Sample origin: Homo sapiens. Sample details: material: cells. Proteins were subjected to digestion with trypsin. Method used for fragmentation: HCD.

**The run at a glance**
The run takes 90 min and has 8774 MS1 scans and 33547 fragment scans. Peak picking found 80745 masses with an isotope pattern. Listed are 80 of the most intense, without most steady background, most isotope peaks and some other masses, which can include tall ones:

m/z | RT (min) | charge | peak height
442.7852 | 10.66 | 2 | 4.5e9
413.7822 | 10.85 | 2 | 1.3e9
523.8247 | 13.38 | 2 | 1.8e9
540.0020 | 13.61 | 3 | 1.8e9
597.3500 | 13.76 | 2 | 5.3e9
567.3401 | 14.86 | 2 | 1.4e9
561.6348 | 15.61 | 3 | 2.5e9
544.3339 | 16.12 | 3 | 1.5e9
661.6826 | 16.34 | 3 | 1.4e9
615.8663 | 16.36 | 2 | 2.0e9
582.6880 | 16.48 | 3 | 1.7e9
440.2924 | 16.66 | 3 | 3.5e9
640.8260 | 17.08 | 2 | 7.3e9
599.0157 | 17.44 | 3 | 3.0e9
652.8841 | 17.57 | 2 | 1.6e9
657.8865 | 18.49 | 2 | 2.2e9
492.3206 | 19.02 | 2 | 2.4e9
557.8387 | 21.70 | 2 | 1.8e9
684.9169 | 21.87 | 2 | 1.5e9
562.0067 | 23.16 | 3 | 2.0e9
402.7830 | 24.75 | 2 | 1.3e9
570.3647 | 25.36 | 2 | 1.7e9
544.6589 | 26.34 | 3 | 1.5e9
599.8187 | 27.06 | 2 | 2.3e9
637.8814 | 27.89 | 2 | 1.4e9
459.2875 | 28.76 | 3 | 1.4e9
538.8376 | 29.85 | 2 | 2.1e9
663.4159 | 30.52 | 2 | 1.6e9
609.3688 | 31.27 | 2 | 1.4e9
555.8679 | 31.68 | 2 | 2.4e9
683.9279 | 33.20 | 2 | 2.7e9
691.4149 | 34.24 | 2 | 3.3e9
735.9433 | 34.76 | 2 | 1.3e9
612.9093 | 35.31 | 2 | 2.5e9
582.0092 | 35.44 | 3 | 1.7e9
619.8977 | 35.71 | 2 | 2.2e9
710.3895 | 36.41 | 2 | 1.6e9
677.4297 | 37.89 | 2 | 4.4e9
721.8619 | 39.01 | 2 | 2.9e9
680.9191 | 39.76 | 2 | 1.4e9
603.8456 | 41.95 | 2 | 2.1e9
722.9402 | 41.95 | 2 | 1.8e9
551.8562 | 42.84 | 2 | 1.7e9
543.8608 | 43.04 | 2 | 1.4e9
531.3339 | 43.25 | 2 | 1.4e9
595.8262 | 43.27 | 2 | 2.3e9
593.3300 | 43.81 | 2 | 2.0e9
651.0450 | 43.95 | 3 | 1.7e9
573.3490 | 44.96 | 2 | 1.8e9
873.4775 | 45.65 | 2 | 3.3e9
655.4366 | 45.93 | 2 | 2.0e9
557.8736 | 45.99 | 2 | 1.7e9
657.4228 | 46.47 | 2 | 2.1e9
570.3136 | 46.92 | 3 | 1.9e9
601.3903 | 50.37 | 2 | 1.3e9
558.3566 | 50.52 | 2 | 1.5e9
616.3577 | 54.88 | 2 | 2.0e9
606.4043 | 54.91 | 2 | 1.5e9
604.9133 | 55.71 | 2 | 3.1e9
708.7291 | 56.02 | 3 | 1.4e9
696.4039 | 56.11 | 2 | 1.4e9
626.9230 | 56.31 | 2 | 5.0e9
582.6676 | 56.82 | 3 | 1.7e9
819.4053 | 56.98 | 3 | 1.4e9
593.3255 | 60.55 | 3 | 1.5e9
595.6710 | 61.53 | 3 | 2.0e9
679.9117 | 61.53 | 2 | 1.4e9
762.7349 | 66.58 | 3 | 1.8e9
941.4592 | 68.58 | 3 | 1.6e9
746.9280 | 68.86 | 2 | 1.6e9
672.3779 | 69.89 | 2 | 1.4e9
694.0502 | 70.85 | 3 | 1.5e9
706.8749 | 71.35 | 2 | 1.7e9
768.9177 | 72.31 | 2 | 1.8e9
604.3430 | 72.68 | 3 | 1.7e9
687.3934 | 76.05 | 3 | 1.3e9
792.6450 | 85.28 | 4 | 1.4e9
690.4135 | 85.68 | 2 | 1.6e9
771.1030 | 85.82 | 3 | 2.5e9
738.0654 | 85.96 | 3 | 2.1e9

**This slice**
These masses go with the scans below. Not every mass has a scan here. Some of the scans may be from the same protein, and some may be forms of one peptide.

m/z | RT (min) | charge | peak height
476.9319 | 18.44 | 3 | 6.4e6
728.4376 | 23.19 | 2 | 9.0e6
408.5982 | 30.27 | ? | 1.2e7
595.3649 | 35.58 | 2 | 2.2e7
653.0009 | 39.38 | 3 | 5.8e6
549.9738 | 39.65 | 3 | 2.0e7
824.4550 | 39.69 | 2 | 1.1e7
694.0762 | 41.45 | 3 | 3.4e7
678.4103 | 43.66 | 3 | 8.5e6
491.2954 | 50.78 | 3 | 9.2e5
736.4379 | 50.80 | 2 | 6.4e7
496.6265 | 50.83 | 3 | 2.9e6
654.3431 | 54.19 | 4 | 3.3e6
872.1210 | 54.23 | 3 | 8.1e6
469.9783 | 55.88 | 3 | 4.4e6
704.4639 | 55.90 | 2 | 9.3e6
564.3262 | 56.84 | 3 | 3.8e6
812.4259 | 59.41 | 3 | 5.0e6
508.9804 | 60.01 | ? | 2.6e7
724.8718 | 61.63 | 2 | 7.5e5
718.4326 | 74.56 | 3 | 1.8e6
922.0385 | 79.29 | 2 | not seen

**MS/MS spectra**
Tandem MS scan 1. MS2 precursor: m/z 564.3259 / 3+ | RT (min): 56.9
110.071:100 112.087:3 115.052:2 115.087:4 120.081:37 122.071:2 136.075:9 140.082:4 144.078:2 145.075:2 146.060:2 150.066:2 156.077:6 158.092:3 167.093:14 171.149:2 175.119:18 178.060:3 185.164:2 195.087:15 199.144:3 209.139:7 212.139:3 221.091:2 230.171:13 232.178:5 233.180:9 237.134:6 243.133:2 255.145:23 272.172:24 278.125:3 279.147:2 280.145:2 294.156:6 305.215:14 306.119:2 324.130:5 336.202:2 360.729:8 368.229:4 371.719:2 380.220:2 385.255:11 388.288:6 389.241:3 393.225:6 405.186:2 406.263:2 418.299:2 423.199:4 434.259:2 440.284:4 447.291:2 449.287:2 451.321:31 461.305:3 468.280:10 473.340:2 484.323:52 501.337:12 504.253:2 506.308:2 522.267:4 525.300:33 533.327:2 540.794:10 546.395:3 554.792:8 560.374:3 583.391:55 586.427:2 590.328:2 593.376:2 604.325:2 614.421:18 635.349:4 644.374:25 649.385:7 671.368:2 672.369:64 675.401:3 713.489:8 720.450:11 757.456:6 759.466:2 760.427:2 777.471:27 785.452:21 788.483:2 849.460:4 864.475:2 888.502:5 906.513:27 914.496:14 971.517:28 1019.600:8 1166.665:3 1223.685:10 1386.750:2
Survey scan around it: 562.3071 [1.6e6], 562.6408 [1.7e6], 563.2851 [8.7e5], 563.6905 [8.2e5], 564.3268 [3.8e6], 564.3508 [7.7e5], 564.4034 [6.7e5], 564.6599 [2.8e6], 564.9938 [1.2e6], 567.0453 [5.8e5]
Proposed peptide: [TMTpro]-YGFIEGHVVIPR, probability 99%
Peak assignments:
175.12,y1
272.17,y2
385.26,y3
484.32,y4
583.39,y5
720.45,y6
360.73,y6++
777.47,y7
389.24,y7++
906.51,y8
1019.60,y9
1166.67,y10
1223.69,y11
468.28,b1
525.30,b2
672.37,b3
785.45,b4
914.50,b5
971.52,b6
554.79,b7++
604.33,b8++
158.09,y1-NH3
255.15,y2-NH3
368.23,y3-NH3
888.50,y8-H2O
440.28,a1
644.37,a3
757.46,a4
167.09,internal-GH-CO
171.15,internal-VV-CO
195.09,internal-GH
199.14,internal-VV
209.14,internal-HV-CO
237.13,internal-HV
243.13,internal-IE
294.16,internal-GHV
306.12,internal-EGH-H2O
324.13,internal-EGH
336.20,internal-HVV
393.23,internal-GHVV
423.20,internal-EGHV
449.29,internal-HVVI
110.07,imm. H
112.09,imm. R-NH3
120.08,imm. F
136.08,imm. Y
305.22,whole tag

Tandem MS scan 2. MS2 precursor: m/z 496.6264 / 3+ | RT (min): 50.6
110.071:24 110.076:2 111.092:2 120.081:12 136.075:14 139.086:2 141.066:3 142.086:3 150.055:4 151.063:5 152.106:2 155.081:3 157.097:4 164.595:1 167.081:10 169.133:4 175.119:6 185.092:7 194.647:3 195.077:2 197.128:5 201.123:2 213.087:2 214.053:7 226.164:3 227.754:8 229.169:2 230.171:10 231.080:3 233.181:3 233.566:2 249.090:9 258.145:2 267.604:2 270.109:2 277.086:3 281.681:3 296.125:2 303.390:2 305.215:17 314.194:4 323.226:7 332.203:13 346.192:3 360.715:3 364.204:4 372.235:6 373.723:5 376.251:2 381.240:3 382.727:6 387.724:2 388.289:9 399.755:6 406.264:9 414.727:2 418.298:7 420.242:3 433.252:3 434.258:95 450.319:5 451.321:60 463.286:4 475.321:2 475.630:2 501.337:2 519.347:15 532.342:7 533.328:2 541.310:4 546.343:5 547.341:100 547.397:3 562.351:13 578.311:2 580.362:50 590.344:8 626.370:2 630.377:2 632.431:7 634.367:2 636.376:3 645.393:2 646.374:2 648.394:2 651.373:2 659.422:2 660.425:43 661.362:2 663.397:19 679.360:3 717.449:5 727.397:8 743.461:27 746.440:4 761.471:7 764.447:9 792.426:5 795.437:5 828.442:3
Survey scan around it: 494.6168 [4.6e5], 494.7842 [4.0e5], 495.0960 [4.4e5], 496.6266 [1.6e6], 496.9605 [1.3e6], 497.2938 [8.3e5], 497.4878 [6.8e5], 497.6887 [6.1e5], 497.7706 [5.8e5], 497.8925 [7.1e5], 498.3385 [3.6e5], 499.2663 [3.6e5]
Proposed peptide: [TMTpro]-EILTM[Oxidation]EK[TMTpro], probability 99%
Peak assignments:
451.32,y1
226.16,y1++
580.36,y2
727.40,y3
364.20,y3++
828.44,y4
414.73,y4++
434.26,b1
547.34,b2
660.43,b3
761.47,b4
562.35,y2-H2O
281.68,y2-H2O++
663.40,y3-CH4SO
332.20,y3-CH4SO++
764.45,y4-CH4SO
382.73,y4-CH4SO++
743.46,b4-H2O
406.26,a1
519.35,a2
632.43,a3
231.08,internal-TM[Oxidation]-H2O
249.09,internal-TM[Oxidation]
277.09,internal-M[Oxidation]E
305.22,whole tag

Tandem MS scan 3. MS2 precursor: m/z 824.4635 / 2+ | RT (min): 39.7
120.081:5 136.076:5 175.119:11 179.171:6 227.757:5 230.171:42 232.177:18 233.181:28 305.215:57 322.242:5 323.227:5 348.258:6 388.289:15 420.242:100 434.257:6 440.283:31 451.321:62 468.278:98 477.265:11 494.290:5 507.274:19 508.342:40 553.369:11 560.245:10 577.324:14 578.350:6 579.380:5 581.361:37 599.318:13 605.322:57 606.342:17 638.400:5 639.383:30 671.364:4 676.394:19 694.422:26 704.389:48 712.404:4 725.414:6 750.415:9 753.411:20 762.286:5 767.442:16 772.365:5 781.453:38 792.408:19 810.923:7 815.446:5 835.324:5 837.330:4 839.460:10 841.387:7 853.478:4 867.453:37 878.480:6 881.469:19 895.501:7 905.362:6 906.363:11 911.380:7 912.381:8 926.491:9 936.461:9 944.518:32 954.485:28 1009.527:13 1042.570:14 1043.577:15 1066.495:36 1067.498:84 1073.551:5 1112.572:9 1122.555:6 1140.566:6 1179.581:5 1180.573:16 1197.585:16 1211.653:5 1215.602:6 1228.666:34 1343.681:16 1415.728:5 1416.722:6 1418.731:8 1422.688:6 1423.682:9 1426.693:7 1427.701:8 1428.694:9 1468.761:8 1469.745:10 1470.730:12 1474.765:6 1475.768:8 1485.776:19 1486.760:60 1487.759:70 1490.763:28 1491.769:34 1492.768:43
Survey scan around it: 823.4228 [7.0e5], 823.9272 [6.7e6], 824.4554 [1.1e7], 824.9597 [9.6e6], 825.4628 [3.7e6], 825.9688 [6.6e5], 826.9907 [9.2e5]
Proposed peptide: [TMTpro]-DGQVYSWGK[TMTpro], probability 90%
Peak assignments:
451.32,y1
508.34,y2
694.42,y3
781.45,y4
944.52,y5
1043.58,y6
1228.67,y8
420.24,b1
477.27,b2
605.32,b3
704.39,b4
867.45,b5
954.49,b6
1140.57,b7
1197.59,b8
1122.56,b7-H2O
1179.58,b8-H2O
577.32,a3
676.39,a4
839.46,a5
926.49,a6
1112.57,a7
815.45,prec-H2O++
136.08,imm. Y
305.22,whole tag

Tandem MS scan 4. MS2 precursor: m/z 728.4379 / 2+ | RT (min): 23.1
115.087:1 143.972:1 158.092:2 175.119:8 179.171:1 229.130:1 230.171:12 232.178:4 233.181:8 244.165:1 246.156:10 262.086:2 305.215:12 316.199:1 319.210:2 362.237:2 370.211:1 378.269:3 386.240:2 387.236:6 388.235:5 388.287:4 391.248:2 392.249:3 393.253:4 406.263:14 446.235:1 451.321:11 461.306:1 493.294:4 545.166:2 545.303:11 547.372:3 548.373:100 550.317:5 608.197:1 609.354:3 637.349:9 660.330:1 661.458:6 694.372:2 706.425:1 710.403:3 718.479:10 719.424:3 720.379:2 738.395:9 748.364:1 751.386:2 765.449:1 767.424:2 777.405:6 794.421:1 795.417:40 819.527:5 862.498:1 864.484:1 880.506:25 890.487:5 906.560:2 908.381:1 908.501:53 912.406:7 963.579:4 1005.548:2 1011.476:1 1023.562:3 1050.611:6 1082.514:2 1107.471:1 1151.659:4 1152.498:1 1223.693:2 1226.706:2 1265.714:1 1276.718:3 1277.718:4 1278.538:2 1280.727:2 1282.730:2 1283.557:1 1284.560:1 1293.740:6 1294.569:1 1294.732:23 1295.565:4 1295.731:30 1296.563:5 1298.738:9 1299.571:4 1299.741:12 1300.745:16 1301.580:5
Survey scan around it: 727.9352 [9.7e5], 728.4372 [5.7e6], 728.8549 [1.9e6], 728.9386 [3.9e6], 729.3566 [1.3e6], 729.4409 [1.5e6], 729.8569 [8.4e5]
Proposed peptide: [TMTpro]-TSGSTGLPK[TMTpro], probability 99%
Peak assignments:
451.32,y1
548.37,y2
661.46,y3
718.48,y4
819.53,y5
906.56,y6
963.58,y7
1050.61,y8
406.26,b1
493.29,b2
550.32,b3
637.35,b4
738.40,b5
795.42,b6
908.50,b7
1005.55,b8
720.38,b5-H2O
777.41,b6-H2O
890.49,b7-H2O
378.27,a1
609.35,a4
710.40,a5
767.42,a6
880.51,a7
305.22,whole tag

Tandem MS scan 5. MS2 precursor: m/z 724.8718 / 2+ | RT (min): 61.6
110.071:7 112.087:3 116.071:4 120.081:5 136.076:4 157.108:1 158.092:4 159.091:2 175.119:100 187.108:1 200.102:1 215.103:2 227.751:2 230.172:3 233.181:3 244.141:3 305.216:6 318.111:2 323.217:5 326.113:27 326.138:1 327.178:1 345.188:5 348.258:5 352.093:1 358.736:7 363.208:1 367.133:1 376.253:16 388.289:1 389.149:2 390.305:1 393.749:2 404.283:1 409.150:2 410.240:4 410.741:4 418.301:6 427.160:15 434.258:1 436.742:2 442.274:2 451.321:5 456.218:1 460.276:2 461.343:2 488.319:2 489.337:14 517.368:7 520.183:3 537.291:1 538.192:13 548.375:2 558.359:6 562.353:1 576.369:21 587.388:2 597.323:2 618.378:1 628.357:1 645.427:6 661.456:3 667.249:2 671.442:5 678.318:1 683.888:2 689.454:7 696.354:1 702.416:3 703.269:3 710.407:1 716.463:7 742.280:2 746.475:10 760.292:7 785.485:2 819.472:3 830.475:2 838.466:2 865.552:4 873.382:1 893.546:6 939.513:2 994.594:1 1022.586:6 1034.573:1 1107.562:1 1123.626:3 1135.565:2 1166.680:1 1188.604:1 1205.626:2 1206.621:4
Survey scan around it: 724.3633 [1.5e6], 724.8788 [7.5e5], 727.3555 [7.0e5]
Proposed peptide: [TMTpro]-ALSIGFETC[Trioxidation]R, probability 90%
Peak assignments:
175.12,y1
326.11,y2
427.16,y3
703.27,y5
760.29,y6
873.38,y7
376.25,b1
489.34,b2
576.37,b3
689.45,b4
746.48,b5
893.55,b6
1022.59,b7
1123.63,b8
157.11,y1-H2O
158.09,y1-NH3
409.15,y3-H2O
538.19,y4-H2O
742.28,y6-H2O
558.36,b3-H2O
671.44,b4-H2O
348.26,a1
461.34,a2
548.38,a3
661.46,a4
865.55,a6
994.59,a7
112.09,imm. R-NH3
120.08,imm. F
305.22,whole tag

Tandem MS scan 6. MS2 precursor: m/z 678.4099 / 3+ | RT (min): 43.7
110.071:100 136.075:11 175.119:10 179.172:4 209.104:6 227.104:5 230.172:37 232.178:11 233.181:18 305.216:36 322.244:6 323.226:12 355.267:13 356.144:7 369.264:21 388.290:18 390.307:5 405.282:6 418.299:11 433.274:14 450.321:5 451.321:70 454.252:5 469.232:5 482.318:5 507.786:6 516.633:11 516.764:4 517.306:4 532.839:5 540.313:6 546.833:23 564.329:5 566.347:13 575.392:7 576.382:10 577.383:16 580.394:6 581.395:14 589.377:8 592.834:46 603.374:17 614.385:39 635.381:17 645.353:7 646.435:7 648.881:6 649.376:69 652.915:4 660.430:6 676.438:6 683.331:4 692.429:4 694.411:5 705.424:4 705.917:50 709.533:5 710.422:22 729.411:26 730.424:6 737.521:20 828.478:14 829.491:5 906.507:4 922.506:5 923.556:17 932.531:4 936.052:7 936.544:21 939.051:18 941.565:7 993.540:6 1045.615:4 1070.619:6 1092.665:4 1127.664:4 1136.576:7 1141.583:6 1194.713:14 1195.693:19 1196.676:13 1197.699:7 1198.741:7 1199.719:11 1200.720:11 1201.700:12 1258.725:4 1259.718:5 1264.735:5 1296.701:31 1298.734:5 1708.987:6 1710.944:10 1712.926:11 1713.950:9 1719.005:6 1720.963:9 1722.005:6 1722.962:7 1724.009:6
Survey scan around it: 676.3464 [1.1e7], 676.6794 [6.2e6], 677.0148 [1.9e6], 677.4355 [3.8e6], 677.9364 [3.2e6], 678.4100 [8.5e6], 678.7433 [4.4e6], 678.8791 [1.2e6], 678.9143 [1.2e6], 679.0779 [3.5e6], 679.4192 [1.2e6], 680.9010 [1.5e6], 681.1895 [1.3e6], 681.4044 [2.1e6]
Proposed peptide: [TMTpro]-K[TMTpro]PEELVDYK[TMTpro], probability 99%
Peak assignments:
451.32,y1
614.39,y2
729.41,y3
828.48,y4
941.57,y5
1070.62,y6
1296.70,y8
737.52,b1
369.26,b1++
482.32,b3++
1092.67,b4
546.83,b4++
603.37,b5++
652.92,b6++
710.42,b7++
923.56,y5-H2O
709.53,a1
356.14,internal-PEE
469.23,internal-PEEL
683.33,internal-PEELVD
136.08,imm. Y
305.22,whole tag

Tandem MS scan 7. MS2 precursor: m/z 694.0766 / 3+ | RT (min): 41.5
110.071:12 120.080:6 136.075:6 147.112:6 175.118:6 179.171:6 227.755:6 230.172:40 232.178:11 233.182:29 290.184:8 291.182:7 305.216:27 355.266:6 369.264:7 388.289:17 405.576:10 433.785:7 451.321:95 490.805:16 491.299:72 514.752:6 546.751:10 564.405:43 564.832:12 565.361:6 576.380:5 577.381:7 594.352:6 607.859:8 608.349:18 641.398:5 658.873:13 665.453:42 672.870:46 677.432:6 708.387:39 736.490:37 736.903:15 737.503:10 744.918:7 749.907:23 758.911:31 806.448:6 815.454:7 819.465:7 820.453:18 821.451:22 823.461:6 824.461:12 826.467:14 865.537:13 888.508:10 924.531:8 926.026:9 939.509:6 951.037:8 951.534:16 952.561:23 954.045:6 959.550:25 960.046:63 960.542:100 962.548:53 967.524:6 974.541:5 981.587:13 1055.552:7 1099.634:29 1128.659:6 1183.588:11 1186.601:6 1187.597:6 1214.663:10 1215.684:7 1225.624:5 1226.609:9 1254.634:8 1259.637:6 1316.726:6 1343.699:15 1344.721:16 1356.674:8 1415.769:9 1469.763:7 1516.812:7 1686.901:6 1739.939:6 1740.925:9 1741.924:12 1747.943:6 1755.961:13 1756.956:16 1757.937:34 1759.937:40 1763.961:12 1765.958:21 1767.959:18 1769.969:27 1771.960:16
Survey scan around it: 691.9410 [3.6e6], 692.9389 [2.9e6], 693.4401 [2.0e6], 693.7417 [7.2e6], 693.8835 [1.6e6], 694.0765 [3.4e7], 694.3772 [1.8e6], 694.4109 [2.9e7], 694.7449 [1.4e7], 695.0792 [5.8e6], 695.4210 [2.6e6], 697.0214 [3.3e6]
Proposed peptide: [TMTpro]-K[TMTpro]EDFSEATLK[TMTpro], probability 99%
Peak assignments:
451.32,y1
564.41,y2
665.45,y3
736.49,y4
865.54,y5
952.56,y6
1099.63,y7
1214.66,y8
1343.70,y9
369.26,b1++
433.79,b2++
981.59,b3
491.30,b3++
1128.66,b4
564.83,b4++
1215.68,b5
608.35,b5++
1344.72,b6
672.87,b6++
1415.77,b7
708.39,b7++
1516.81,b8
758.91,b8++
815.45,b9++
749.91,b8-H2O++
806.45,b9-H2O++
120.08,imm. F
305.22,whole tag

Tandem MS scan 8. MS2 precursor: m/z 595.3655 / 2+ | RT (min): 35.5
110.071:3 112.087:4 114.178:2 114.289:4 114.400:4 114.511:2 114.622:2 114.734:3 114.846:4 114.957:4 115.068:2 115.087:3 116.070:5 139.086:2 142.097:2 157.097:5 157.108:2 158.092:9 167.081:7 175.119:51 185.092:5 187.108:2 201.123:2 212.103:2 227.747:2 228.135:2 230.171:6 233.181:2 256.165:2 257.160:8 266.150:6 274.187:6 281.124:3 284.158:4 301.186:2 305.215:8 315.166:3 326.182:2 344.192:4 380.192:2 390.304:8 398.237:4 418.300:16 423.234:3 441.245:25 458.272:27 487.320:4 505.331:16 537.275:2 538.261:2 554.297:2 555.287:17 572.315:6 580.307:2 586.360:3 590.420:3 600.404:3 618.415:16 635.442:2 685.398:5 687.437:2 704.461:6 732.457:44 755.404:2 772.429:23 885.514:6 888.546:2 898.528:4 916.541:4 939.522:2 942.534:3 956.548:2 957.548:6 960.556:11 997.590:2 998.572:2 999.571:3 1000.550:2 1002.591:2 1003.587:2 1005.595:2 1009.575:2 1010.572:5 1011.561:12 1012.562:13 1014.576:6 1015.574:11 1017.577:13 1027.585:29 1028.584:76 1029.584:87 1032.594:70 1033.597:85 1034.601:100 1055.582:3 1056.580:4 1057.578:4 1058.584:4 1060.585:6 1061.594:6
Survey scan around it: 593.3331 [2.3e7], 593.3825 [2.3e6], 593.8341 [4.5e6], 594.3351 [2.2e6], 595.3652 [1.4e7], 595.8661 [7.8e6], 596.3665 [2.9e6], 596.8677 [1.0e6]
Proposed peptide: [TMTpro]-ISLNPSVR, probability 99%
Peak assignments:
175.12,y1
274.19,y2
458.27,y4
572.32,y5
685.40,y6
772.43,y7
418.30,b1
505.33,b2
618.42,b3
732.46,b4
916.54,b6
157.11,y1-H2O
158.09,y1-NH3
257.16,y2-NH3
344.19,y3-NH3
441.25,y4-NH3
555.29,y5-NH3
755.40,y7-NH3
487.32,b2-H2O
600.40,b3-H2O
898.53,b6-H2O
997.59,b7-H2O
390.30,a1
590.42,a3
704.46,a4
888.55,a6
586.36,prec-H2O++
266.15,internal-PSV-H2O
284.16,internal-PSV
315.17,internal-SLN
112.09,imm. R-NH3
305.22,whole tag

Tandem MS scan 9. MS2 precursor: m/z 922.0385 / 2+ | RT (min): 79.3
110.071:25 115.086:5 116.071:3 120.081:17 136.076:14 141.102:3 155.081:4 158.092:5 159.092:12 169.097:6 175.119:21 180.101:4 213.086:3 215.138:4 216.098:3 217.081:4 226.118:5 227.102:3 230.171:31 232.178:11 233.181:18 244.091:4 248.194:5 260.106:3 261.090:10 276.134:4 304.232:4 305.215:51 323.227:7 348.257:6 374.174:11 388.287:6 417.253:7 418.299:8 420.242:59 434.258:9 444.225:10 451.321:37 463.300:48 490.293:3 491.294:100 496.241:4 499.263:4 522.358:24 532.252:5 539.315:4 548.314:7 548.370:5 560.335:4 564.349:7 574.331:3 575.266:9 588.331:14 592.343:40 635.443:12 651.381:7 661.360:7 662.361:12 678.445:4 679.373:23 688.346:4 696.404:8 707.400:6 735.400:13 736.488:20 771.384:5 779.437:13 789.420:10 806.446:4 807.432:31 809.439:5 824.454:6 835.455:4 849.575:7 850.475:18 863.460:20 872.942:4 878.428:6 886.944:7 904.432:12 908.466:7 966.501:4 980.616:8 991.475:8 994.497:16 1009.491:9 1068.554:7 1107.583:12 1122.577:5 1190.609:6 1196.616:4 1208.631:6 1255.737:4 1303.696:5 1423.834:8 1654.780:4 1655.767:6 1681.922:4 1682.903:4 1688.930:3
Proposed peptide: [TMTpro]-DPAFQMITIAK[TMTpro], probability 99%
Peak assignments:
451.32,y1
522.36,y2
635.44,y3
736.49,y4
849.58,y5
980.62,y6
1255.74,y8
1423.83,y10
420.24,b1
588.33,b3
735.40,b4
863.46,b5
994.50,b6
1107.58,b7
1208.63,b8
1303.70,b9-H2O
560.34,a3
966.50,a6
444.23,internal-PAFQ
575.27,internal-PAFQM
688.35,internal-PAFQMI
120.08,imm. F
305.22,whole tag

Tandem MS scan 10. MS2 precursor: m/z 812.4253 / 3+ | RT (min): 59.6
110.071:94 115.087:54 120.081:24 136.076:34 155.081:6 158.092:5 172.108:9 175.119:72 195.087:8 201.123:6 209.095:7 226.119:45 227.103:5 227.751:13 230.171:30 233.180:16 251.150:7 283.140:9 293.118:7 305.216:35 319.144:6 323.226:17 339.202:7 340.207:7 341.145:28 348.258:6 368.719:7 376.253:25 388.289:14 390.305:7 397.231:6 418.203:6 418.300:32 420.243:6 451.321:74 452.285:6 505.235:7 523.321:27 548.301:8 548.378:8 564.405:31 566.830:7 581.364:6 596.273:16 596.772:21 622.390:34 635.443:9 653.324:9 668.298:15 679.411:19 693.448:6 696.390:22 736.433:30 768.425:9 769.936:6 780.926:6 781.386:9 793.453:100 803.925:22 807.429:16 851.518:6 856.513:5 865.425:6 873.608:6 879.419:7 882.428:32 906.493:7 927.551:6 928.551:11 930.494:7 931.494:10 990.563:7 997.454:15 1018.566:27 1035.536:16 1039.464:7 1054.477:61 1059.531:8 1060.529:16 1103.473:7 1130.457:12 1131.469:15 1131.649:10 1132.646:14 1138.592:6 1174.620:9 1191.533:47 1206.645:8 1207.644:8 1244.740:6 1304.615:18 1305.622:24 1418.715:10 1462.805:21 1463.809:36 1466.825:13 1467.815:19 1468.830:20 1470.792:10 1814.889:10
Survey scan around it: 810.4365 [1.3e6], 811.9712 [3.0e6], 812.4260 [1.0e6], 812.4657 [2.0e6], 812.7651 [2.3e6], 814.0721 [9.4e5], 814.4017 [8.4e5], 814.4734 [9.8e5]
Proposed peptide: [TMTpro]-AFVGGGPQLLHGDTIYSGADR, probability 99%
Peak assignments:
175.12,y1
418.20,y4
505.24,y5
668.30,y6
781.39,y7
882.43,y8
997.45,y9
1054.48,y10
1191.53,y11
596.27,y11++
1304.62,y12
376.25,b1
523.32,b2
622.39,b3
679.41,b4
736.43,b5
793.45,b6
1018.57,b8
1131.65,b9
1244.74,b10
158.09,y1-NH3
768.43,b13-H2O++
348.26,a1
990.56,a8
155.08,internal-GP
195.09,internal-HG
226.12,internal-PQ
251.15,internal-LH
283.14,internal-GPQ
339.20,internal-PQL
452.29,internal-PQLL
110.07,imm. H
120.08,imm. F
136.08,imm. Y
305.22,whole tag
596.77,y11++ iso1
1132.65,b9 iso1
1305.62,y12 iso1
Probably mixed in: [TMTpro]-LYDAYELK[TMTpro], charge 2, m/z 811.97; its peaks: y1 451.32, y2 564.41, b2 581.36, y3 693.45, b3 696.39, y4 856.51, y5 927.55, b5 930.49, b6 1059.53

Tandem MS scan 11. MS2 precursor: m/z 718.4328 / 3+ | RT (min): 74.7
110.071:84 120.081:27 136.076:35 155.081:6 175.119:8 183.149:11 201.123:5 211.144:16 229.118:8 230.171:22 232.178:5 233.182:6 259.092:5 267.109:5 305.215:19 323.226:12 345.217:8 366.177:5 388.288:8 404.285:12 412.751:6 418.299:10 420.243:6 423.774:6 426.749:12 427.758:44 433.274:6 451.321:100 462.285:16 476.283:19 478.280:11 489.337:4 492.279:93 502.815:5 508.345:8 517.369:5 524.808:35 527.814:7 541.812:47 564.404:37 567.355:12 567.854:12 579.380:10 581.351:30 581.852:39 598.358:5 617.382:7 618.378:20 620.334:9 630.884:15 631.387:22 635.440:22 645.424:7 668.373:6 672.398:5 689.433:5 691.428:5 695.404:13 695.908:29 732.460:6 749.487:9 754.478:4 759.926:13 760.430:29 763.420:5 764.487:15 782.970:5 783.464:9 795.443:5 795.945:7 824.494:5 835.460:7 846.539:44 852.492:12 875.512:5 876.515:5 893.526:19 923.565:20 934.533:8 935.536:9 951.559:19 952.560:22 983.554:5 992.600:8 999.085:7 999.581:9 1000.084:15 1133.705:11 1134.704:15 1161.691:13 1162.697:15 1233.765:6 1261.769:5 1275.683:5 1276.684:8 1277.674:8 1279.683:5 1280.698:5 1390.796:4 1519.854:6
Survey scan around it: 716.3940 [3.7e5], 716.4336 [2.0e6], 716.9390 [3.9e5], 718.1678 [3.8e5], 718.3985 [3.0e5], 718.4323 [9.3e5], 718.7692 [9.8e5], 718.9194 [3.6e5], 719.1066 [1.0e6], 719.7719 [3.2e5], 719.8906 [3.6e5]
Proposed peptide: [TMTpro]-RVEYVPLVEEALK[TMTpro], probability 99%
Peak assignments:
451.32,y1
564.40,y2
635.44,y3
764.49,y4
893.53,y5
992.60,y6
689.43,b3
345.22,b3++
852.49,b4
426.75,b4++
951.56,b5
476.28,b5++
524.81,b6++
1161.69,b7
581.35,b7++
630.88,b8++
695.40,b9++
759.93,b10++
795.44,b11++
875.51,y5-H2O
672.40,b3-NH3
835.46,b4-NH3
934.53,b5-NH3
824.49,a4
923.57,a5
1133.71,a7
136.08,imm. Y
305.22,whole tag
581.85,b7++ iso1
631.39,b8++ iso1
795.95,b11++ iso1
876.52,y5-H2O iso1
935.54,b5-NH3 iso1
952.56,b5 iso1
1134.70,a7 iso1
1162.70,b7 iso1

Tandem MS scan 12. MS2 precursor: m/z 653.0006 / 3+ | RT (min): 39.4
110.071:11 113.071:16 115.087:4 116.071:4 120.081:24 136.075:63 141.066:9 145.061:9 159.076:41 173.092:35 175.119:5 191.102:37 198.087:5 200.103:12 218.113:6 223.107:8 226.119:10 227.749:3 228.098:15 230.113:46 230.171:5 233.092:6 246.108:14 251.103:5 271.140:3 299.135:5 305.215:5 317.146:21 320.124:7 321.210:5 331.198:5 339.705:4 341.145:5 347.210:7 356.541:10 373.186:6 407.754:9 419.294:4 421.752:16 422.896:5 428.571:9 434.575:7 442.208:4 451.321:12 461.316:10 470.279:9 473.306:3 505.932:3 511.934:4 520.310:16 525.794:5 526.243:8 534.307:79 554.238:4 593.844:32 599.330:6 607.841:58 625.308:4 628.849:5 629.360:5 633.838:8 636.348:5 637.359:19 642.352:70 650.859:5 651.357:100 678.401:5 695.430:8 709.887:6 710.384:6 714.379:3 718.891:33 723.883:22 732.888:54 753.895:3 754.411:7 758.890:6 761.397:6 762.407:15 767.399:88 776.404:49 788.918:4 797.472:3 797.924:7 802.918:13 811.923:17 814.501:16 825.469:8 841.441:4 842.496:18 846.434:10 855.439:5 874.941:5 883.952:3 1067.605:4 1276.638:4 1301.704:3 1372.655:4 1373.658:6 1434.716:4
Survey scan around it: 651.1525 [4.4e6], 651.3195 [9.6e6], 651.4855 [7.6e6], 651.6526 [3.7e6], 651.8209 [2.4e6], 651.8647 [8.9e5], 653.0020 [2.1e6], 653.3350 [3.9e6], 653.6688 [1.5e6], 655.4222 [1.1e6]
Proposed peptide: [TMTpro]-RPHFPQFSYSASGTA, probability 99%
Peak assignments:
191.10,y2
461.32,b1
695.43,b3
842.50,b4
421.75,b4++
470.28,b5++
1067.61,b6
534.31,b6++
607.84,b7++
1301.70,b8
651.36,b8++
732.89,b9++
776.40,b10++
811.92,b11++
855.44,b12++
883.95,b13++
173.09,y2-H2O
230.11,y3-H2O
317.15,y4-H2O
678.40,b3-NH3
339.71,b3-NH3++
825.47,b4-NH3
525.79,b6-NH3++
599.33,b7-NH3++
642.35,b8-H2O++
723.88,b9-H2O++
767.40,b10-H2O++
802.92,b11-H2O++
846.43,b12-H2O++
874.94,b13-H2O++
814.50,a4
141.07,internal-SA-H2O
145.06,internal-SG
159.08,internal-SA
223.11,internal-SY-CO
226.12,internal-PQ
228.10,internal-SAS-H2O
233.09,internal-SY-H2O
246.11,internal-SAS
251.10,internal-SY
373.19,internal-FPQ
110.07,imm. H
120.08,imm. F
136.08,imm. Y
305.22,whole tag

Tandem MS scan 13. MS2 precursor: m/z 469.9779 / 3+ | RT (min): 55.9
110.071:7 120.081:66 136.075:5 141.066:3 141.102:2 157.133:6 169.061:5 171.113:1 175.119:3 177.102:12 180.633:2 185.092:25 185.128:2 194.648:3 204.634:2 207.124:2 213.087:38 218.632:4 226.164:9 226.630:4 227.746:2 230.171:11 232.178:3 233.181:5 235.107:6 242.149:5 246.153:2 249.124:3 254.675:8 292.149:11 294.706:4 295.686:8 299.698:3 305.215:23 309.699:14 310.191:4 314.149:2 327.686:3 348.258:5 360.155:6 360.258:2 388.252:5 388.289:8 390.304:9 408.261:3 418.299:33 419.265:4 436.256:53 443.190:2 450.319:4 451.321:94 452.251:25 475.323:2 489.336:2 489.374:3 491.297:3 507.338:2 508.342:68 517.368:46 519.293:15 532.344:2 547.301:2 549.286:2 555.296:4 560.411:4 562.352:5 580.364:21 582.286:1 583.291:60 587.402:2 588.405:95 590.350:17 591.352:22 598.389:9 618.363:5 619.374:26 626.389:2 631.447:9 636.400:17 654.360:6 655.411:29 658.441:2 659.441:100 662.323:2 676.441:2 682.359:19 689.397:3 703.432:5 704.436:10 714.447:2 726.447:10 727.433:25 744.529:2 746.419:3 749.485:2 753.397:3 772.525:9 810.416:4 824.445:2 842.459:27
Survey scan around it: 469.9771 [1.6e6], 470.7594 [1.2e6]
Proposed peptide: [TMTpro]-LVAALQGK[TMTpro], probability 99%
Peak assignments:
451.32,y1
226.16,y1++
508.34,y2
254.68,y2++
636.40,y3
749.49,y4
418.30,b1
517.37,b2
588.41,b3
659.44,b4
772.53,b5
619.37,y3-NH3
310.19,y3-NH3++
390.30,a1
489.37,a2
560.41,a3
631.45,a4
744.53,a5
157.13,internal-AL-CO
171.11,internal-VA
185.13,internal-AL
242.15,internal-LQ
305.22,whole tag

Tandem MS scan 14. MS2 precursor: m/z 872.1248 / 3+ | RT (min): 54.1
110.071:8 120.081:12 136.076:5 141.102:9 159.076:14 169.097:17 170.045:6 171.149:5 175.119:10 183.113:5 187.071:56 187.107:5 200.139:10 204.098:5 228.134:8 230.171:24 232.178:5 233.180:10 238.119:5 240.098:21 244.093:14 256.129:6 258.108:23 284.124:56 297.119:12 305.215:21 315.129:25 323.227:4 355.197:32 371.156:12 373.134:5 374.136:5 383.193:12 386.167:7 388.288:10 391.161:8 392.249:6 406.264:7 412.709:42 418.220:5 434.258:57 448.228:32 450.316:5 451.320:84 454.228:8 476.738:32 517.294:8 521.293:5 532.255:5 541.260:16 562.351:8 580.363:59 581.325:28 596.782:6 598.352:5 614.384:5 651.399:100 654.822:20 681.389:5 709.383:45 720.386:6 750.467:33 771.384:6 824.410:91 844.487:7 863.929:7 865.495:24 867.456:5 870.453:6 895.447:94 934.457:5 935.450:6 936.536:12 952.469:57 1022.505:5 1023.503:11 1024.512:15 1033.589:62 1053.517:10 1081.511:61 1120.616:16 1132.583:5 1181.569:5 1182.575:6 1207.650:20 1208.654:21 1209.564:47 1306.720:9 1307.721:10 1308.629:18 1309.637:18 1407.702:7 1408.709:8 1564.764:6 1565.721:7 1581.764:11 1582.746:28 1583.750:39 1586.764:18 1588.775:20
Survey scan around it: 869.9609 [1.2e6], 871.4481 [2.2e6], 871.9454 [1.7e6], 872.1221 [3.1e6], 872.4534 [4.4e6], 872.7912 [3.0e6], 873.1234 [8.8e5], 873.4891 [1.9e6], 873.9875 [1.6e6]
Proposed peptide: [TMTpro]-EFQDAGEQVVSSPADVAEK[TMTpro], probability 99%
Peak assignments:
451.32,y1
580.36,y2
651.40,y3
750.47,y4
865.50,y5
936.54,y6
1033.59,y7
517.29,y7++
1120.62,y8
1207.65,y9
1306.72,y10
434.26,b1
581.33,b2
709.38,b3
824.41,b4
895.45,b5
952.47,b6
1081.51,b7
1209.56,b8
1308.63,b9
1407.70,b10
1581.76,b12
562.35,y2-H2O
934.46,b6-H2O
935.45,b6-NH3
406.26,a1
681.39,a3
867.46,a5
1053.52,a7
1181.57,a8
141.10,internal-PA-CO
159.08,internal-DA-CO
169.10,internal-PA
187.07,internal-DA
187.11,internal-VS
200.14,internal-QV-CO
228.13,internal-QV
238.12,internal-SPA-H2O
240.10,internal-EQ-H2O
244.09,internal-QD
256.13,internal-SPA
258.11,internal-EQ
284.12,internal-PAD
315.13,internal-QDA
371.16,internal-SPAD
373.13,internal-DAGE
383.19,internal-PADV
386.17,internal-AGEQ
391.16,internal-FQD
454.23,internal-PADVA
120.08,imm. F
305.22,whole tag
1182.58,a8 iso1
1208.65,y9 iso1
1307.72,y10 iso1
1309.64,b9 iso1
1408.71,b10 iso1

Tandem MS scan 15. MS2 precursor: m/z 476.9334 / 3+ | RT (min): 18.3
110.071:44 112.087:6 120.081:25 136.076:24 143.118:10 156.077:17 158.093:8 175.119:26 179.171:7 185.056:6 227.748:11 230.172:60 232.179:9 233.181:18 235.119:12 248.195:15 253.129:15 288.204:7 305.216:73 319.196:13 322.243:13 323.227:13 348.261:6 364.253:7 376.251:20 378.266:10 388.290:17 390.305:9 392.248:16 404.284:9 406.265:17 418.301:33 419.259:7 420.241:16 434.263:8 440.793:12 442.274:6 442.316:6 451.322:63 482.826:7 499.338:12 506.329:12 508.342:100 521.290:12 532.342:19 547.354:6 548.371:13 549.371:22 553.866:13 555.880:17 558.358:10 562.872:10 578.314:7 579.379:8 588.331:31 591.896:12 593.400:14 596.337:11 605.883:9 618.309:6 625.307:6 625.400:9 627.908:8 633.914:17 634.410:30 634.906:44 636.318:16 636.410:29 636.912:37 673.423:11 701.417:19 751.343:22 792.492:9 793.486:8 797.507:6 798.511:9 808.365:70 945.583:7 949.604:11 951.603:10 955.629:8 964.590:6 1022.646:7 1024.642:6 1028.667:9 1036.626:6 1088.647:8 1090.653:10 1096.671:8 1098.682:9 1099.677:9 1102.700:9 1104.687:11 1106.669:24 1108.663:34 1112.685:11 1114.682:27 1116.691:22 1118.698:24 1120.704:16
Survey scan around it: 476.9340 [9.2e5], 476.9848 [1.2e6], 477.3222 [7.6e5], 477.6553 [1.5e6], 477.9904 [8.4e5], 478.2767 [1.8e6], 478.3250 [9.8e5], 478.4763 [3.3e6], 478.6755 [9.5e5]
Proposed peptide: [TMTpro]-SEDDGIGK[TMTpro], probability 99%
Peak assignments:
451.32,y1
508.34,y2
392.25,b1
521.29,b2
636.32,b3
751.34,b4
808.37,b5
618.31,b3-H2O
364.25,a1
305.22,whole tag

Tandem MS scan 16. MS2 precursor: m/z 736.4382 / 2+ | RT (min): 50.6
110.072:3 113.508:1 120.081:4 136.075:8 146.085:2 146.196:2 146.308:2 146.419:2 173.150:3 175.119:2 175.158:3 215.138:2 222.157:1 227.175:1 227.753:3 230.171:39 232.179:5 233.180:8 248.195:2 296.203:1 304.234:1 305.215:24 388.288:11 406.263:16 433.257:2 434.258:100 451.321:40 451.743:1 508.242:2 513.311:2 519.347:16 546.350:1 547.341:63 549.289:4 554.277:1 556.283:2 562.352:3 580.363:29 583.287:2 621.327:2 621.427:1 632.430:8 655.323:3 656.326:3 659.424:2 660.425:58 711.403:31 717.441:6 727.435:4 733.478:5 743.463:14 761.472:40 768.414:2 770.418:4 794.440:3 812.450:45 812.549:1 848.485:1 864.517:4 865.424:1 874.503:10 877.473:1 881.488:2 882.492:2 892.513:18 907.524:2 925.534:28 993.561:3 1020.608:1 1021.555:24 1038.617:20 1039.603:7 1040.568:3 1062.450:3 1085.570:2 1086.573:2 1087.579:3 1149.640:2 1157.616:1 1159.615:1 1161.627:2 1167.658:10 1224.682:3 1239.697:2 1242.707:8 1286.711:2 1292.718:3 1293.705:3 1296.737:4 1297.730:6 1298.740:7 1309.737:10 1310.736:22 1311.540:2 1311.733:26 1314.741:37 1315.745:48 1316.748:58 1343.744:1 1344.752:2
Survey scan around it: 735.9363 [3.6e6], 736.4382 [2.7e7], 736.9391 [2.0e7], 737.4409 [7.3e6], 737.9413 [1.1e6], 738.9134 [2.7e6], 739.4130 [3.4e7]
Relative to scan 2, this peptide measures about 16.00 Da lighter. The peaks in common include that scan's b1, b2, b3, b4, y1 and y2. Moved by the same mass: that scan's y3 to 711.40, y4 to 812.45.
Proposed peptide: [TMTpro]-EILTMEK[TMTpro], probability 99%
Peak assignments:
451.32,y1
580.36,y2
711.40,y3
812.45,y4
925.53,y5
1038.62,y6
434.26,b1
547.34,b2
660.43,b3
761.47,b4
892.51,b5
1021.56,b6
562.35,y2-H2O
794.44,y4-H2O
907.52,y5-H2O
1020.61,y6-H2O
743.46,b4-H2O
874.50,b5-H2O
406.26,a1
519.35,a2
632.43,a3
733.48,a4
864.52,a5
993.56,a6
727.44,prec-H2O++
215.14,internal-LT
227.18,internal-IL
305.22,whole tag

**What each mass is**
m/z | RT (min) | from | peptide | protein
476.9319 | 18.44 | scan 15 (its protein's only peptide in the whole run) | [TMTpro]-SEDDGIGK[TMTpro] | UBE2Q1 (rests on one peptide)
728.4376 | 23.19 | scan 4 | [TMTpro]-TSGSTGLPK[TMTpro] | ACSL3
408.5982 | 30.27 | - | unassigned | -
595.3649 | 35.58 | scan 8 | [TMTpro]-ISLNPSVR | STXBP4
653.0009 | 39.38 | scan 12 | [TMTpro]-RPHFPQFSYSASGTA | AKT1
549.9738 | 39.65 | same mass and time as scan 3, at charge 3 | [TMTpro]-DGQVYSWGK[TMTpro] | HERC2
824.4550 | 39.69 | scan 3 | [TMTpro]-DGQVYSWGK[TMTpro] | HERC2
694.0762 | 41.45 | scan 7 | [TMTpro]-K[TMTpro]EDFSEATLK[TMTpro] | TP53I3
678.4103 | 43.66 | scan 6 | [TMTpro]-K[TMTpro]PEELVDYK[TMTpro] | a variant or close relative of NME1
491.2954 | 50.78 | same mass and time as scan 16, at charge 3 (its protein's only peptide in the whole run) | [TMTpro]-EILTMEK[TMTpro] | SPC24 (rests on one peptide)
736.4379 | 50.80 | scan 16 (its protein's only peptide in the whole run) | [TMTpro]-EILTMEK[TMTpro] | SPC24 (rests on one peptide)
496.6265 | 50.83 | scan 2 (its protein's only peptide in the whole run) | [TMTpro]-EILTM[Oxidation]EK[TMTpro] | SPC24 (rests on one peptide)
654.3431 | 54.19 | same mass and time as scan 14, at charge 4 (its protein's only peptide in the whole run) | [TMTpro]-EFQDAGEQVVSSPADVAEK[TMTpro] | HIBADH (rests on one peptide)
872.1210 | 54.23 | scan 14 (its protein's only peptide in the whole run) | [TMTpro]-EFQDAGEQVVSSPADVAEK[TMTpro] | HIBADH (rests on one peptide)
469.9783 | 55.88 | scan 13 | [TMTpro]-LVAALQGK[TMTpro] | HERC2
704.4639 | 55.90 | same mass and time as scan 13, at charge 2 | [TMTpro]-LVAALQGK[TMTpro] | HERC2
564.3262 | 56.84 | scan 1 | [TMTpro]-YGFIEGHVVIPR | CD44
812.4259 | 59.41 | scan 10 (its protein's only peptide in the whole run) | [TMTpro]-AFVGGGPQLLHGDTIYSGADR | B9D2 (rests on one peptide)
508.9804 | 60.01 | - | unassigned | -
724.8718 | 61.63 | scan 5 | [TMTpro]-ALSIGFETC[Trioxidation]R | CD44
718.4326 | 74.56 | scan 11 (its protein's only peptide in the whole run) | [TMTpro]-RVEYVPLVEEALK[TMTpro] | ACSS3 (rests on one peptide)
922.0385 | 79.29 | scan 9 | [TMTpro]-DPAFQMITIAK[TMTpro] | STXBP4

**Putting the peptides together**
- Scans 1 and 5: 2 peptides of CD44 antigen (CD44, P16070). These scans cover residues 69-90 of its 742 residues.
- Scans 3 and 13: 2 peptides of E3 ubiquitin-protein ligase HERC2 (HERC2, O95714). These scans cover residues 675-683 and 4294-4301 of its 4834 residues.
- Scans 8 and 9: 2 peptides of Syntaxin-binding protein 4 (STXBP4, Q6ZWJ1). These scans cover residues 17-27 and 207-214 of its 553 residues.